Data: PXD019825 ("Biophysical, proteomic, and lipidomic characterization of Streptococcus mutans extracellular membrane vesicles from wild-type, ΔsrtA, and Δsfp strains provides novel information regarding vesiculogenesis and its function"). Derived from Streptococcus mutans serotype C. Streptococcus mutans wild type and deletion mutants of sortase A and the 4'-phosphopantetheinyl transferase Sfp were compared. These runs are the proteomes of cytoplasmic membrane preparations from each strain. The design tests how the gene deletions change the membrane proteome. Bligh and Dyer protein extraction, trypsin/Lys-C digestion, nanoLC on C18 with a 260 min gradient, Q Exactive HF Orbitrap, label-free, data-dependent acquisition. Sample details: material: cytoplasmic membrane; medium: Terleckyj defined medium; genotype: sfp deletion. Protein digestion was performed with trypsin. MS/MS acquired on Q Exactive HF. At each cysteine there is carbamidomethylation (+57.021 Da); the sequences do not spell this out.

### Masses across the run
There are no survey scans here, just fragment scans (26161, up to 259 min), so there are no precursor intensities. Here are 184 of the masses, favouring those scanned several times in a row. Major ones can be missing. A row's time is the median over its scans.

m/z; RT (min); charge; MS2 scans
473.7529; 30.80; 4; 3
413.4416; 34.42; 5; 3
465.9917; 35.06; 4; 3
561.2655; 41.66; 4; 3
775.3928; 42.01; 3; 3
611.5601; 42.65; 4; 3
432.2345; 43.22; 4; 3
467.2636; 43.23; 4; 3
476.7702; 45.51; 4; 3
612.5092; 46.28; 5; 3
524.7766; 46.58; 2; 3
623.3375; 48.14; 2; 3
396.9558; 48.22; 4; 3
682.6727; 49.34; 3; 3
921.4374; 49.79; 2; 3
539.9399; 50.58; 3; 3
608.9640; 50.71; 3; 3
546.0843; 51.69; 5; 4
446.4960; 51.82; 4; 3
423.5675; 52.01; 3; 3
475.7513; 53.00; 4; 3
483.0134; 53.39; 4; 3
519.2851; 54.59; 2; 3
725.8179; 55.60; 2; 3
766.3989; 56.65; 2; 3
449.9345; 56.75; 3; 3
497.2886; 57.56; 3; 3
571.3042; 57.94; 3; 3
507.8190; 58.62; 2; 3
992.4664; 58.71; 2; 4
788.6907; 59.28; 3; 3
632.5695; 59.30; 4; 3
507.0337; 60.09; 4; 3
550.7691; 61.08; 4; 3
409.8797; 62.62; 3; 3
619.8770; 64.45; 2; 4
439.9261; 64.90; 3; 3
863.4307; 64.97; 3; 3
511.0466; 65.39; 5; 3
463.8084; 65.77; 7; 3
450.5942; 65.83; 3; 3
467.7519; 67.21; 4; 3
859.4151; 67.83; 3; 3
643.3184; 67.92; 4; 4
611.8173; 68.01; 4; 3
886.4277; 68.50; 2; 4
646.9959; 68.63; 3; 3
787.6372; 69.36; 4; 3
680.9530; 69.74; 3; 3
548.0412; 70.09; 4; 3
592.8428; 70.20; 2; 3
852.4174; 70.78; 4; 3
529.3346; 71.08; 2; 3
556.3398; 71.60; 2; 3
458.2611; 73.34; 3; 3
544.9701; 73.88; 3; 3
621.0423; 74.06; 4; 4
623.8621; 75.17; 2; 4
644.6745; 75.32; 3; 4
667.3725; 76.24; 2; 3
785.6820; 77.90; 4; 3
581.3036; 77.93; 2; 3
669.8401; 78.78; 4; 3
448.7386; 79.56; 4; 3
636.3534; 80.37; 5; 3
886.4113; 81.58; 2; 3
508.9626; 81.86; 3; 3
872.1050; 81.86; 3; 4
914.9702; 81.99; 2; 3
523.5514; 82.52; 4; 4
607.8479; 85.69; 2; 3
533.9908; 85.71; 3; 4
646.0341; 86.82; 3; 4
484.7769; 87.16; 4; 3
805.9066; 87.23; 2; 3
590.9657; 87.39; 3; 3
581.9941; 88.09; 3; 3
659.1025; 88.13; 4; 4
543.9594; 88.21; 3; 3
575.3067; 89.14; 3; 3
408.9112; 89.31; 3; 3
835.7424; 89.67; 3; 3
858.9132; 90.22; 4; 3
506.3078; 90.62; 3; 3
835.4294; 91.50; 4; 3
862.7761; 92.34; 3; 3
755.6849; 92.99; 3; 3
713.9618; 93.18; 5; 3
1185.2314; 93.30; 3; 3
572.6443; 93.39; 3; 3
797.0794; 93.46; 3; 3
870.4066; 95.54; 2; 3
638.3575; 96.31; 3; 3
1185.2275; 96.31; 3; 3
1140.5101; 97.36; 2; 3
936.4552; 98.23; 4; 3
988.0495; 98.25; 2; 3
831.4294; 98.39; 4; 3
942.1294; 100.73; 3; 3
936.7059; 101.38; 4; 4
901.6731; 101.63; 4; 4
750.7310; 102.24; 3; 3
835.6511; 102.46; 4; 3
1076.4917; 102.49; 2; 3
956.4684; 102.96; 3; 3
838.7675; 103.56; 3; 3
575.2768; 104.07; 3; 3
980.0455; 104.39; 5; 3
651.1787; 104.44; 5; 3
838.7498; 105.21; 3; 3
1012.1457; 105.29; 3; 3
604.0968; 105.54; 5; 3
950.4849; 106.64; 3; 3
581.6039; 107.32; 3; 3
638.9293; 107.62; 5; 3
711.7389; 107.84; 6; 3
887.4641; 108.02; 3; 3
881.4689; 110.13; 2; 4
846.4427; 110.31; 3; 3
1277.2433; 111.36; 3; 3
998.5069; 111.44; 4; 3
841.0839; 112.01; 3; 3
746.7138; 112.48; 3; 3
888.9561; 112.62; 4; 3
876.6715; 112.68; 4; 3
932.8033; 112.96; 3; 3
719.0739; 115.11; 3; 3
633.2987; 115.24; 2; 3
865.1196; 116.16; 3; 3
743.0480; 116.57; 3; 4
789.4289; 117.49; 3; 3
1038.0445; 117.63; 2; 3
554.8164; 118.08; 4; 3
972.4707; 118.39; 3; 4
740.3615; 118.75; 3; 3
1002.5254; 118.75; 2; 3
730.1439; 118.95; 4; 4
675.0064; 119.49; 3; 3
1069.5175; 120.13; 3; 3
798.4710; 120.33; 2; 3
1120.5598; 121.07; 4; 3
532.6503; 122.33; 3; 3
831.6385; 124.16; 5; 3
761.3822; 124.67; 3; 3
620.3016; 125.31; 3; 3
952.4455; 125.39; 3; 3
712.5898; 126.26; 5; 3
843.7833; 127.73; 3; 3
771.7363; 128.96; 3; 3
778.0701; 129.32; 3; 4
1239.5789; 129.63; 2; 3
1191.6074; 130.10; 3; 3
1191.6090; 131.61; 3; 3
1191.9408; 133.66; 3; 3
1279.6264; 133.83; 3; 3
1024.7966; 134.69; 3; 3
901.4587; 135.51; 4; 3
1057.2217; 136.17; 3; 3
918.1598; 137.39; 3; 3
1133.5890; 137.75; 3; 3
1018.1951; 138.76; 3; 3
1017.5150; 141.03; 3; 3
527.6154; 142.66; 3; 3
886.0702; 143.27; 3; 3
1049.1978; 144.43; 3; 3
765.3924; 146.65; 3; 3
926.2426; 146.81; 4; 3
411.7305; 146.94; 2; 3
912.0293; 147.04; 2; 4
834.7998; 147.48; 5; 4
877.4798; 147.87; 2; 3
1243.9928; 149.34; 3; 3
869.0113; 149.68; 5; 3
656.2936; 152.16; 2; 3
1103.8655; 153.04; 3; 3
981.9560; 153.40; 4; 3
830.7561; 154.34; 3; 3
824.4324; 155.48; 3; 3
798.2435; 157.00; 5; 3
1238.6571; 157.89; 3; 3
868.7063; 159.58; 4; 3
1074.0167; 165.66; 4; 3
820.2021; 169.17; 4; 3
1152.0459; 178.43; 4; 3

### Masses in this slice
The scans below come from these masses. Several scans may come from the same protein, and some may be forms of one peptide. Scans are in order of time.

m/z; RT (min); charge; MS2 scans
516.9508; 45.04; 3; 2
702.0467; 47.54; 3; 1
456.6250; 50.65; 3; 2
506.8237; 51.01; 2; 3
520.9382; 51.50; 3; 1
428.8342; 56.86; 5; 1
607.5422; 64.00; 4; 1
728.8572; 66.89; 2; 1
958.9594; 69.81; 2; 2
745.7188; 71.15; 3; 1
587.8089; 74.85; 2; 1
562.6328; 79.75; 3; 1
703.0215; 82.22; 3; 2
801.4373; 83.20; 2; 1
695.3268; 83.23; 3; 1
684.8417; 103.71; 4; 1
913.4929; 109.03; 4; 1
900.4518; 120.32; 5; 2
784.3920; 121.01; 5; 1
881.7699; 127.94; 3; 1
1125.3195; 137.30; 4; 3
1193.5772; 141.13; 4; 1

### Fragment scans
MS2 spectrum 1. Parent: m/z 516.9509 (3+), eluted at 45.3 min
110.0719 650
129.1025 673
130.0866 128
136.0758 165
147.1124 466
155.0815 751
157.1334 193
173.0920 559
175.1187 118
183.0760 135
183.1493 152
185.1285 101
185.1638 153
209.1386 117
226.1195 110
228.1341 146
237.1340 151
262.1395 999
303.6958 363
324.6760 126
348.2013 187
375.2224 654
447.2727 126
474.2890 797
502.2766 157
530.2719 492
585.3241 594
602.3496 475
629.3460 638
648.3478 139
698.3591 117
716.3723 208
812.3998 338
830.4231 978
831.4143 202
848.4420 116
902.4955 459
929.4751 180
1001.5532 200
Explained peaks:
- H immonium, 110.0719
- y1-H2O, 129.1025
- y1-NH3, 130.0866
- y1, 147.1124
- a2, 173.0920
- b2-H2O, 183.0760
- internal HV-CO, 209.1386
- internal VQ, 228.1341
- internal HV, 237.1340
- y2, 262.1395
- internal PIH, 348.2013
- y3, 375.2224
- internal PIHV, 447.2727
- y4, 474.2890
- b5-H2O, 530.2719
- y5-NH3, 585.3241
- y5, 602.3496
- b6-H2O, 629.3460
- internal PIHVSN, 648.3478
- b7-H2O, 716.3723
- b8-H2O, 830.4231
- y8, 902.4955
- b9-H2O, 929.4751
- y9, 1001.5532
ID: EAPIHVSNVQVLDK (near certain)
Source protein: Large ribosomal subunit protein uL24 (rplX, Q8DS24)

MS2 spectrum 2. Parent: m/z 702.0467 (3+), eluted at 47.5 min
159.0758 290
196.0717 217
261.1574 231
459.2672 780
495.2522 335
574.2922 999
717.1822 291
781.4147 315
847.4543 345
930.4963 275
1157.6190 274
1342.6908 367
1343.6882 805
Explained peaks:
- y5, 459.2672
- y6, 574.2922
- y16++, 847.4543
- y9, 930.4963
- y11, 1157.6190
ID: EAPIHVSNVQVLDKN[Deamidated]GVAGR (very likely)
Source protein: Large ribosomal subunit protein uL24 (rplX, Q8DS24)

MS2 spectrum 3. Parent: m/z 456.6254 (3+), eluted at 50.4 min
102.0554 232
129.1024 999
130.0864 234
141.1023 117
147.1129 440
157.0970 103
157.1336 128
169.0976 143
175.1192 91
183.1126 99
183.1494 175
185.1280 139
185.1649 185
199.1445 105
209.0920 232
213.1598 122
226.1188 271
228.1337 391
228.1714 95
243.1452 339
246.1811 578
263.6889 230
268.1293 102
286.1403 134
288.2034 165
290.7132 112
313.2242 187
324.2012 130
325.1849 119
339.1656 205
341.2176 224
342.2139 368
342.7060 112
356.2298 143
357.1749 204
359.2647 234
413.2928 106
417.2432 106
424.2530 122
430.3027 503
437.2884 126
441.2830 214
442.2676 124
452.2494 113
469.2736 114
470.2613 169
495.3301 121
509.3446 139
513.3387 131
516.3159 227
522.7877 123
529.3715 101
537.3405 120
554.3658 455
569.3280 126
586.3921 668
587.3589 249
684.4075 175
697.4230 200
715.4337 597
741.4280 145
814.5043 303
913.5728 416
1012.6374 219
Explained peaks:
- E immonium, 102.0554
- y1-H2O, 129.1024
- y1-NH3, 130.0864
- y1, 147.1129
- internal GV, 157.0970
- internal AI-CO, 157.1336
- internal AI, 185.1280
- internal IV-CO, 185.1649
- internal VV, 199.1445
- internal IV, 213.1598
- b2, 228.1337
- y2-H2O, 228.1714
- internal NK, 243.1452
- y2, 246.1811
- internal VEG-H2O, 268.1293
- internal VEG, 286.1403
- internal GVAI, 341.2176
- internal NKV, 342.2139
- b3, 356.2298
- internal EGVA, 357.1749
- y3, 359.2647
- y4, 430.3027
- b4-H2O, 437.2884
- internal NKVV, 441.2830
- y5, 529.3715
- b5-NH3, 537.3405
- b5, 554.3658
- y6, 586.3921
- y7-H2O, 697.4230
- y7, 715.4337
- y8, 814.5043
- y9, 913.5728
- y10, 1012.6374
ID: INKVVVEGVAIVK (near certain)
Source protein: Large ribosomal subunit protein uL24 (rplX, Q8DS24)

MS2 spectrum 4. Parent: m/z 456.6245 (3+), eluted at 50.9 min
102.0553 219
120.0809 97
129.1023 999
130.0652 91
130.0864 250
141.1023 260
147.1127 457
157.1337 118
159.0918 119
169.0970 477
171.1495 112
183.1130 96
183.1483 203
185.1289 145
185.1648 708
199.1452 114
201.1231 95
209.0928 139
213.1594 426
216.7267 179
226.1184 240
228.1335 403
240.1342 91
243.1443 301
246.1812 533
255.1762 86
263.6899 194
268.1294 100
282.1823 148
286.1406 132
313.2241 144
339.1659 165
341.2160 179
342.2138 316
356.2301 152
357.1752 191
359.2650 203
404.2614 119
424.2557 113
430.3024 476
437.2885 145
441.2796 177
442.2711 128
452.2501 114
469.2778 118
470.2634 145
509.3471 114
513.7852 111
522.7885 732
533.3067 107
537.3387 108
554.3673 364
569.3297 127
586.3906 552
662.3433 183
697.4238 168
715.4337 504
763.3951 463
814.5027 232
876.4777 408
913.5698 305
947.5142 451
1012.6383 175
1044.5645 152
The same precursor as scan 3. The peaks in common include that scan's y2, y3, y4, y6, y7, y8, y9 and y10.
Explained peaks:
- E immonium, 102.0553
- y1-H2O, 129.1023
- y1-NH3, 130.0864
- y1, 147.1127
- b2, 228.1335
- y2, 246.1812
- internal VEG-H2O, 268.1294
- internal VEG, 286.1406
- internal GVAI, 341.2160
- internal NKV, 342.2138
- b3, 356.2301
- internal EGVA, 357.1752
- y3, 359.2650
- y4, 430.3024
- b4-H2O, 437.2885
- internal NKVV, 441.2796
- b5-NH3, 537.3387
- b5, 554.3673
- y6, 586.3906
- y7-H2O, 697.4238
- y7, 715.4337
- y8, 814.5027
- y9, 913.5698
- y10, 1012.6383
ID: INKVVVEGVAIVK (near certain)
Source protein: Large ribosomal subunit protein uL24 (rplX, Q8DS24)
Another precursor seems to contribute: LVIPALTEETRK [z=3] - b2 213.1594, y3 404.2614, y4 533.3067, y5 662.3433, y6 763.3951, y7 876.4777, y8 947.5142, y9 1044.5645

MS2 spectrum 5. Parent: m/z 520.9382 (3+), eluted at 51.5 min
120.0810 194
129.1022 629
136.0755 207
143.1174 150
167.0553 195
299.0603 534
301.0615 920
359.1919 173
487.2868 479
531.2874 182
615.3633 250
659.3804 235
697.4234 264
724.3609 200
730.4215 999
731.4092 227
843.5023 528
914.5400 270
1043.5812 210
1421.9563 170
Explained peaks:
- a2, 143.1174
- y4, 531.2874
- y5, 659.3804
- y13++, 724.3609
- y6, 730.4215
- y7, 843.5023
- y8, 914.5400
- y9, 1043.5812
ID: LGDMTEAIAKENLR (near certain)
Source protein: Helix-turn-helix transcriptional regulator (IGS65_004060, A0AAX1K4L2)

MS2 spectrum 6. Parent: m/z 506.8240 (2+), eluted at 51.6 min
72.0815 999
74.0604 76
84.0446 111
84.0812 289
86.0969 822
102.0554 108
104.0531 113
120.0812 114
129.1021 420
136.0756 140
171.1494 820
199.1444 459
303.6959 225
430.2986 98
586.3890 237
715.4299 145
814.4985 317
Against scan 4, the neutral mass is about 355.22 Da lighter. Recurring here: scan 4's y4, y6, y7 and y8. Shifted by that mass: scan 4's b5 to 199.1444 (b2 here).
Explained peaks:
- V immonium, 72.0815
- E-H2O immonium, 84.0446
- K-NH3 immonium, 84.0812
- L/I immonium, 86.0969
- E immonium, 102.0554
- y1-H2O, 129.1021
- a2, 171.1494
- b2, 199.1444
- y4, 430.2986
- y6, 586.3890
- y7, 715.4299
- y8, 814.4985
ID: VVVEGVAIVK (very likely)
Source protein: Large ribosomal subunit protein uL24 (rplX, Q8DS24)

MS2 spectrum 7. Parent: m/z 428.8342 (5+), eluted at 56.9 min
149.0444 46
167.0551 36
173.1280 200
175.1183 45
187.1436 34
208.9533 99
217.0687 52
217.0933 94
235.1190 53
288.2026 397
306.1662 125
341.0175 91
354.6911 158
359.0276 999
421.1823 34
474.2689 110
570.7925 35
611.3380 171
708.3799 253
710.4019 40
Explained peaks:
- y1, 175.1183
- a2, 187.1436
- internal PH, 235.1190
- y2, 288.2026
- y5++, 306.1662
- y6++, 354.6911
- internal PHAD, 421.1823
- y4, 474.2689
- y6, 708.3799
ID: ITVNKKDVEEYIPHADLR (very likely)
Source protein: Small ribosomal subunit protein uS9 (rpsI, Q8DW97)

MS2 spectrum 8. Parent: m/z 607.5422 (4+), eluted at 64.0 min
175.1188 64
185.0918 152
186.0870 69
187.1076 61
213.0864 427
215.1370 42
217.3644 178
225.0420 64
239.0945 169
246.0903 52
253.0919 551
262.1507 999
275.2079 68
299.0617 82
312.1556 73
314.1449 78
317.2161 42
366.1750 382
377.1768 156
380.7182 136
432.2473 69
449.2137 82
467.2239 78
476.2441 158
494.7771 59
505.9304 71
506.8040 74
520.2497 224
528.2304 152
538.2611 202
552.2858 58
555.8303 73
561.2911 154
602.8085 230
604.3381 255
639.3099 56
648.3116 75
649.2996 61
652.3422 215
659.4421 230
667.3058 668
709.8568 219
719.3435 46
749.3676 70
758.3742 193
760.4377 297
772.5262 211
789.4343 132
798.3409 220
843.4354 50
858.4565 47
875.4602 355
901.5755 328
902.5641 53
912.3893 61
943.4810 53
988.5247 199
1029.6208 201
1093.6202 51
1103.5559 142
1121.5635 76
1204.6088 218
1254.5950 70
Explained peaks:
- y1, 175.1188
- internal PD-CO, 185.0918
- internal PD, 213.0864
- internal IT, 215.1370
- internal MN, 246.0903
- b2, 253.0919
- y2, 262.1507
- internal PDV, 312.1556
- b3, 366.1750
- y3, 377.1768
- y7++, 380.7182
- b4-H2O, 449.2137
- b4, 467.2239
- y4, 476.2441
- y9++, 494.7771
- y14+++, 505.9304
- b5-H2O, 520.2497
- internal PDVTD, 528.2304
- b5, 538.2611
- y10++, 552.2858
- y11++, 602.8085
- y5, 604.3381
- a6, 639.3099
- b6-H2O, 649.2996
- y12++, 652.3422
- b6, 667.3058
- y13++, 709.8568
- y14-H2O++, 749.3676
- y14++, 758.3742
- y7, 760.4377
- b7, 798.3409
- y8, 875.4602
- b8, 912.3893
- y9, 988.5247
- y10, 1103.5559
- y11, 1204.6088
ID: DHITAEMNPDVTDIDGVKVDSR (near certain)
Source protein: D-alanyl-D-alanine carboxypeptidase family protein (IGS65_008015, A0A0A8K896)

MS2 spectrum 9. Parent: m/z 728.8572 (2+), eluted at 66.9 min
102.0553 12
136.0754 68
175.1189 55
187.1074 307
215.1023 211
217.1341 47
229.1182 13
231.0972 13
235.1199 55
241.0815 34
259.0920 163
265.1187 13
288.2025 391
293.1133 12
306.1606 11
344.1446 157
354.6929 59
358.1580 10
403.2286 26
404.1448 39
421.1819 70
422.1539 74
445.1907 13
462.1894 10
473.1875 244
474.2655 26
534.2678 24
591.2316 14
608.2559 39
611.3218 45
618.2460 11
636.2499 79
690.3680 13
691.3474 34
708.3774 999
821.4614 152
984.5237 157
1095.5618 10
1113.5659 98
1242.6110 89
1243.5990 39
Compared with scan 7, this peptide measures about 683.43 Da lighter. The peaks in common include that scan's y1, y2, y4, y6 and y6++.
Explained peaks:
- E immonium, 102.0553
- Y immonium, 136.0754
- y1, 175.1189
- a2, 187.1074
- b2, 215.1023
- internal VE, 229.1182
- internal EE-CO, 231.0972
- internal PH, 235.1199
- internal EE-H2O, 241.0815
- internal EE, 259.0920
- internal EY-CO, 265.1187
- y2, 288.2025
- internal EY, 293.1133
- b3, 344.1446
- y6++, 354.6929
- internal VEE, 358.1580
- y3, 403.2286
- internal EEY-H2O, 404.1448
- internal PHAD, 421.1819
- internal EEY, 422.1539
- a4, 445.1907
- b4, 473.1875
- y4, 474.2655
- internal PHADL, 534.2678
- a5, 608.2559
- y5, 611.3218
- b5, 636.2499
- y6-H2O, 690.3680
- y6-NH3, 691.3474
- y6, 708.3774
- y7, 821.4614
- y8, 984.5237
- y9-H2O, 1095.5618
- y9, 1113.5659
- y10, 1242.6110
ID: DVEEYIPHADLR (near certain)
Source protein: Small ribosomal subunit protein uS9 (rpsI, Q8DW97)

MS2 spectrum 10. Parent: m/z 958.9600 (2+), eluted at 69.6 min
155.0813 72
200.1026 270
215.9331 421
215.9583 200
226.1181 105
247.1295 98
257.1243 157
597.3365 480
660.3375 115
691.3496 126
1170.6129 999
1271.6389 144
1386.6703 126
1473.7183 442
Explained peaks: none made
ID: unassigned

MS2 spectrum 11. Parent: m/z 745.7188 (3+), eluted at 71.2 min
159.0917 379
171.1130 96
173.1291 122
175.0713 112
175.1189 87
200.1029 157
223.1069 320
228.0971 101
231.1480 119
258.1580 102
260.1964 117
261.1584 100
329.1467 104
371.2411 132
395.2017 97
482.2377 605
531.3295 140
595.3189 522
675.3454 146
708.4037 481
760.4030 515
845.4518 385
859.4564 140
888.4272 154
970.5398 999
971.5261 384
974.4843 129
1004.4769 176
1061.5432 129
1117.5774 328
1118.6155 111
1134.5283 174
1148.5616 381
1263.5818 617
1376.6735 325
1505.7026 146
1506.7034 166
Explained peaks:
- internal SS, 175.0713
- y1, 175.1189
- internal AQ, 200.1029
- b2-H2O, 258.1580
- internal FL, 261.1584
- internal AQE, 329.1467
- b3-H2O, 371.2411
- y3, 395.2017
- y4, 482.2377
- b5, 531.3295
- y5, 595.3189
- y6, 708.4037
- y7, 845.4518
- b8, 859.4564
- y16++, 888.4272
- y9, 1061.5432
- y10, 1148.5616
- y11, 1263.5818
- y12, 1376.6735
- y13, 1505.7026
- y13 13C, 1506.7034
ID: KFLAAAQEIDSSEHLISGYR (near certain)
Source protein: D-alanyl-D-alanine carboxypeptidase family protein (IGS65_008015, A0A0A8K896)

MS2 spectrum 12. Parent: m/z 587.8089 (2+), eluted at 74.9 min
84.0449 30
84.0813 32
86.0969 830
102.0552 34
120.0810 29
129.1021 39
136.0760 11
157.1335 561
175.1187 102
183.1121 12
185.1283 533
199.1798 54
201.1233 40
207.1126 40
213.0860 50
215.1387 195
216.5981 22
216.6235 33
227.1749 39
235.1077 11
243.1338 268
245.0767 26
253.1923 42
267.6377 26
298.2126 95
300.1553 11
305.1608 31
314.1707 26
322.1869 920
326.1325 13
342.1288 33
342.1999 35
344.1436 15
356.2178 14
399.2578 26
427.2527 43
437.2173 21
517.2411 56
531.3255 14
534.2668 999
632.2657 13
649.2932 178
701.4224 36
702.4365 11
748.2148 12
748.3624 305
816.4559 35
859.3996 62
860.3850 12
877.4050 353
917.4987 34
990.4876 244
Explained peaks:
- E-H2O immonium, 84.0449
- L/I immonium, 86.0969
- E immonium, 102.0552
- F immonium, 120.0810
- a2, 157.1335
- y1, 175.1187
- b2, 185.1283
- internal LL-CO, 199.1798
- internal DP, 213.0860
- internal LE-CO, 215.1387
- internal LL, 227.1749
- internal LE, 243.1338
- b3, 298.2126
- y2-NH3, 305.1608
- y2, 322.1869
- internal EVD-H2O, 326.1325
- internal LEV, 342.1999
- internal EVD, 344.1436
- internal LLE, 356.2178
- a4, 399.2578
- b4, 427.2527
- y3, 437.2173
- y4-NH3, 517.2411
- y4, 534.2668
- y5-NH3, 632.2657
- y5, 649.2932
- y6, 748.3624
- y7-H2O, 859.3996
- y7-NH3, 860.3850
- y7, 877.4050
- y8, 990.4876
ID: ALLEVDPDFR (near certain)
Source protein: Small ribosomal subunit protein uS9 (rpsI, Q8DW97)

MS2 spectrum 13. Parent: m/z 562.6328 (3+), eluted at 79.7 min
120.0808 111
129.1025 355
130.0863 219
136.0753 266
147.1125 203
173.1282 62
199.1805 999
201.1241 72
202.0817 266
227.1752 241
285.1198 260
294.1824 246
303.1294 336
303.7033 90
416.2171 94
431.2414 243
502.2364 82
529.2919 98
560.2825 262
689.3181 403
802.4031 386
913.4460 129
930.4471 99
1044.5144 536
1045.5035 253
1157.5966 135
Explained peaks:
- F immonium, 120.0808
- y1-H2O, 129.1025
- y1-NH3, 130.0863
- y1, 147.1125
- internal LS-CO, 173.1282
- a2, 199.1805
- internal LS, 201.1241
- internal SN, 202.0817
- b2, 227.1752
- internal SNT-H2O, 285.1198
- y2, 294.1824
- internal SNT, 303.1294
- internal LSNT, 416.2171
- y3, 431.2414
- b5, 529.2919
- y4, 560.2825
- y5, 689.3181
- y6, 802.4031
- y7-NH3, 913.4460
- y8, 1044.5144
- y9, 1157.5966
ID: LLSNTLNQLEEHFK (near certain)
Source protein: Helix-turn-helix transcriptional regulator (IGS65_004060, A0AAX1K4L2)

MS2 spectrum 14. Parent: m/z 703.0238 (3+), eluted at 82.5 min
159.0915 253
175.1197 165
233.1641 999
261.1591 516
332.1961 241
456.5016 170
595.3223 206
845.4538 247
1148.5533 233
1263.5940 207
Relative to scan 11, the neutral mass is about 128.08 Da lighter. Shared peaks include that scan's y1, y5, y7, y10 and y11.
Explained peaks:
- y1, 175.1197
- a2, 233.1641
- b2, 261.1591
- b3, 332.1961
- y5, 595.3223
- y7, 845.4538
- y10, 1148.5533
- y11, 1263.5940
ID: FLAAAQEIDSSEHLISGYR (very likely)
Source protein: D-alanyl-D-alanine carboxypeptidase family protein (IGS65_008015, A0A0A8K896)

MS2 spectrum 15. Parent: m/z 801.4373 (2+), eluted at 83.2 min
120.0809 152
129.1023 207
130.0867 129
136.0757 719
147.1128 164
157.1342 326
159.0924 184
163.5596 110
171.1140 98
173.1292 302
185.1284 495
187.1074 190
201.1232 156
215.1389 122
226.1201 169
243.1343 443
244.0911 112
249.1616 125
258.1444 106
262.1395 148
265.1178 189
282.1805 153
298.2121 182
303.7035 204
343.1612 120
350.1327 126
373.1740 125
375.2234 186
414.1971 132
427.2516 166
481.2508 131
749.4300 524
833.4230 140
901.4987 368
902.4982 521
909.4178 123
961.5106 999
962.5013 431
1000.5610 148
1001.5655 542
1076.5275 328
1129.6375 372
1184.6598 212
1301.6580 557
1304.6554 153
Compared with scan 12, this peptide measures about 427.26 Da heavier. The peaks in common include that scan's b2, b3 and b4. Moved by the same mass: scan 12's y2 to 749.4300 (y6 here), y4 to 961.5106 (y8 here), y5 to 1076.5275 (y9 here), y7 to 1304.6554 (y11 here).
Explained peaks:
- F immonium, 120.0809
- y1-H2O, 129.1023
- y1-NH3, 130.0867
- y1, 147.1128
- a2, 157.1342
- b2, 185.1284
- b3, 298.2121
- b4, 427.2516
- y6, 749.4300
- y8, 961.5106
- y9, 1076.5275
- y11, 1304.6554
ID: ALLEVDPDFRDALK (very likely)
Source protein: Small ribosomal subunit protein uS9 (rpsI, Q8DW97)

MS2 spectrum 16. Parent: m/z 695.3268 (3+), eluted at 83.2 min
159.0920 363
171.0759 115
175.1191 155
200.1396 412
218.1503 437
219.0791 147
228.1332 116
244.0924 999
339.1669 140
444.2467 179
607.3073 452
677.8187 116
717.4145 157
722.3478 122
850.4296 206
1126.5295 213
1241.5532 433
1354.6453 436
Explained peaks:
- y2-H2O, 200.1396
- y2, 218.1503
- internal NI, 228.1332
- b3, 244.0924
- y4, 444.2467
- y5, 607.3073
- y11++, 677.8187
- y6, 722.3478
- y7, 850.4296
- y9, 1126.5295
- y10, 1241.5532
- y11, 1354.6453
ID: GADMQNILDFEKDYPEAK (near certain)
Source protein: ATP-dependent DNA helicase (pcrA, A0AAX1K3J8)

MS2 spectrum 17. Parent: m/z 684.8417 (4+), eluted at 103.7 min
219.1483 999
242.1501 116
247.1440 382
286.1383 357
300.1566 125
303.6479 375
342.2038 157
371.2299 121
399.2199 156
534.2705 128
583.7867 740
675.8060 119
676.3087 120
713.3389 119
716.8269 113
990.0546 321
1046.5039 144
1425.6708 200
Explained peaks:
- a2, 219.1483
- b2, 247.1440
- internal VGE, 286.1383
- internal GEI, 300.1566
- internal EIV, 342.2038
- y4, 534.2705
- y12++, 713.3389
- y18++, 1046.5039
- y12, 1425.6708
ID: FVVGEIVEMVAHPDSDHLNICQVK (toss-up)
Source protein: DUF4479 and tRNA-binding domain-containing protein (IGS65_008790, A0AAX1K243), if the peptide is right

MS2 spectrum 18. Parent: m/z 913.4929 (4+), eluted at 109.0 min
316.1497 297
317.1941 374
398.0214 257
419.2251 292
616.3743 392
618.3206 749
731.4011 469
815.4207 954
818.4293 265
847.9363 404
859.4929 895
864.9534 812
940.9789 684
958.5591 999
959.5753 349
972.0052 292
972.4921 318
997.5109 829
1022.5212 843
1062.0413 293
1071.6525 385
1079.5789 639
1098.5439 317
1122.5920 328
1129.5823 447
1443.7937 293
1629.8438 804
Explained peaks:
- internal TDV, 316.1497
- y3, 317.1941
- y6, 616.3743
- y7, 731.4011
- y15++, 815.4207
- y8, 859.4929
- y16++, 864.9534
- y9, 958.5591
- y18++, 972.0052
- y19++, 1022.5212
- y10, 1071.6525
- y21++, 1129.5823
- y13, 1443.7937
- y15, 1629.8438
ID: VLINNKQGAIDNLTLTDVVGEDQEIVKDSLVAAR (very likely)
Source protein: Wall-associated protein (wapA, P11000)

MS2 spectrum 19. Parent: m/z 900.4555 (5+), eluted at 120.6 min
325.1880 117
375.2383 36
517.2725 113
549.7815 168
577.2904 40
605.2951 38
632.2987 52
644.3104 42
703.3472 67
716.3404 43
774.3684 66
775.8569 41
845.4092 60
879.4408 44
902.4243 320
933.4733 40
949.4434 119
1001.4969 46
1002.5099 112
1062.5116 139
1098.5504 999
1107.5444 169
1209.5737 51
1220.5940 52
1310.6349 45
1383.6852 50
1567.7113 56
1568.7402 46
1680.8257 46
Explained peaks:
- internal PQV, 325.1880
- y4, 517.2725
- y11++, 549.7815
- b10++, 605.2951
- y5, 632.2987
- y6, 703.3472
- y7, 774.3684
- b14-NH3++, 775.8569
- y8, 845.4092
- y9, 902.4243
- b17++, 933.4733
- b8, 949.4434
- y10, 1001.4969
- b9, 1062.5116
- y11, 1098.5504
- b20++, 1107.5444
- b10, 1209.5737
- b11, 1310.6349
- y13, 1383.6852
- b14, 1567.7113
- b15, 1680.8257
ID: YTNDRGELIFTAADIKGYANPQVSGYLGVWVPVGAAADQDVR with an M+1 precursor (very likely)

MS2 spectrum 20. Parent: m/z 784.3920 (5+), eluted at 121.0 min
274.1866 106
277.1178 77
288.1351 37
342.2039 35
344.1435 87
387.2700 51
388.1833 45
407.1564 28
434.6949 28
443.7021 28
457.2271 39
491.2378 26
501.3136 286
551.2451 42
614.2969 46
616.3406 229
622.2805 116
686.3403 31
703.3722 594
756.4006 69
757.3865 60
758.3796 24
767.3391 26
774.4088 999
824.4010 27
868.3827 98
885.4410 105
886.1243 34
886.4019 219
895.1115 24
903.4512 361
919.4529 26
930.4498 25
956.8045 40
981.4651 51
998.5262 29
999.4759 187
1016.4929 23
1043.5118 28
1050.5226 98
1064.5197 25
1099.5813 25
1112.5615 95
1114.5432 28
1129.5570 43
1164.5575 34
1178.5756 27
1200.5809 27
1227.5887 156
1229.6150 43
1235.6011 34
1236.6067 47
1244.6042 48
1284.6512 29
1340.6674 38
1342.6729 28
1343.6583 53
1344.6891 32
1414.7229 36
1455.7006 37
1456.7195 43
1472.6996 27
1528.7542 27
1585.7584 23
Explained peaks: none made
ID: none found

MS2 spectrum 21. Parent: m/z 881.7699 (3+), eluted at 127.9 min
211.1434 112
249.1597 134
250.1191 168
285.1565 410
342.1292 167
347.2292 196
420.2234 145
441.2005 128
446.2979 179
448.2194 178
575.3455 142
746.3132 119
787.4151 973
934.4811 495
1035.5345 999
Explained peaks:
- internal PL, 211.1434
- b3, 285.1565
- internal PDE, 342.1292
- y3, 347.2292
- a4, 420.2234
- internal PDEV, 441.2005
- y4, 446.2979
- b4, 448.2194
- y5, 575.3455
- b6-NH3, 746.3132
- y7, 787.4151
- y8, 934.4811
- y9, 1035.5345
ID: AVNYWEPLSFSNSITFPDEVSIK (very likely)
Source protein: Wall-associated protein (wapA, P11000)

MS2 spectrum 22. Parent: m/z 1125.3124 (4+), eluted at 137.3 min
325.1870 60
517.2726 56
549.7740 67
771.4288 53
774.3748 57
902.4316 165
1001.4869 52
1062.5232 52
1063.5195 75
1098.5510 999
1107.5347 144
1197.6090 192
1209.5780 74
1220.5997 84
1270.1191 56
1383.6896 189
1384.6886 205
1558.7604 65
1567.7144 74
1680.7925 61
Explained peaks:
- internal PQV, 325.1870
- y4, 517.2726
- y11++, 549.7740
- y7, 774.3748
- y9, 902.4316
- y10, 1001.4869
- b9, 1062.5232
- b9 13C, 1063.5195
- y11, 1098.5510
- b20++, 1107.5347
- y12, 1197.6090
- b10, 1209.5780
- y13, 1383.6896
- y13 13C, 1384.6886
- y30++, 1558.7604
- b14, 1567.7144
- b15, 1680.7925
ID: YTNDRGELIFTAADIKGYANPQVSGYLGVWVPVGAAADQDVR with an M+1 precursor (very likely)

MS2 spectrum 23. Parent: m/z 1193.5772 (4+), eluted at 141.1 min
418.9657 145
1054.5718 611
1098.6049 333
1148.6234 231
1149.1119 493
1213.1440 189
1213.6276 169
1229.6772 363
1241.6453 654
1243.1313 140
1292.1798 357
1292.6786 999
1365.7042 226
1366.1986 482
Explained peaks: none made
ID: no reliable match

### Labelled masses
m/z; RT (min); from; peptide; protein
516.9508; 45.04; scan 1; EAPIHVSNVQVLDK; rplX
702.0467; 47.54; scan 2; EAPIHVSNVQVLDKN[Deamidated]GVAGR; rplX
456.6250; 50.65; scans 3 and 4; INKVVVEGVAIVK; rplX
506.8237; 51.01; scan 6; VVVEGVAIVK; rplX
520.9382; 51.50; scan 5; LGDMTEAIAKENLR; Helix-turn-helix transcriptional regulator (A0AAX1K4L2)
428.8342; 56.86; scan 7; ITVNKKDVEEYIPHADLR; rpsI
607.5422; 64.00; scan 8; DHITAEMNPDVTDIDGVKVDSR; D-alanyl-D-alanine carboxypeptidase family protein (A0A0A8K896)
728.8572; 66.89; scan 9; DVEEYIPHADLR; rpsI
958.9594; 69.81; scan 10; unknown; -
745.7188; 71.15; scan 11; KFLAAAQEIDSSEHLISGYR; D-alanyl-D-alanine carboxypeptidase family protein (A0A0A8K896)
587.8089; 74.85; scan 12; ALLEVDPDFR; rpsI
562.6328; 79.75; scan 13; LLSNTLNQLEEHFK; Helix-turn-helix transcriptional regulator (A0AAX1K4L2)
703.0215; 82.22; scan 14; FLAAAQEIDSSEHLISGYR; D-alanyl-D-alanine carboxypeptidase family protein (A0A0A8K896)
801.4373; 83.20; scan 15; ALLEVDPDFRDALK; rpsI
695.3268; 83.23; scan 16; GADMQNILDFEKDYPEAK; pcrA
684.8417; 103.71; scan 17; FVVGEIVEMVAHPDSDHLNICQVK (uncertain); DUF4479 and tRNA-binding domain-containing protein (A0AAX1K243), if the peptide is right
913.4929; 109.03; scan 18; VLINNKQGAIDNLTLTDVVGEDQEIVKDSLVAAR; wapA
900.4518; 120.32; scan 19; YTNDRGELIFTAADIKGYANPQVSGYLGVWVPVGAAADQDVR with an M+1 precursor; -
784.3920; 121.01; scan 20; unknown; -
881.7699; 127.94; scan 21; AVNYWEPLSFSNSITFPDEVSIK; wapA
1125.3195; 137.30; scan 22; YTNDRGELIFTAADIKGYANPQVSGYLGVWVPVGAAADQDVR with an M+1 precursor; -
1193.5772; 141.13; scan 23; unknown; -

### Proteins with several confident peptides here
- Scans 1, 2, 3, 4 and 6: 4 peptides of Large ribosomal subunit protein uL24 (rplX, Q8DS24). These scans cover residues 30-42 and 60-79 of its 101 residues.
- Scans 5 and 13: 2 peptides of Helix-turn-helix transcriptional regulator (IGS65_004060, A0AAX1K4L2). These scans cover residues 116-129 and 146-159 of its 296 residues.
- Scans 7, 9, 12 and 15: 4 peptides of Small ribosomal subunit protein uS9 (rpsI, Q8DW97). These scans cover residues 28-45 and 86-99 of its 130 residues.
- Scans 8, 11 and 14: 3 peptides of D-alanyl-D-alanine carboxypeptidase family protein (IGS65_008015, A0A0A8K896). These scans cover residues 75-96 and 103-122 of its 249 residues.
- Scans 18 and 21: 2 peptides of Wall-associated protein (wapA, P11000). These scans cover residues 56-78 and 200-233 of its 453 residues.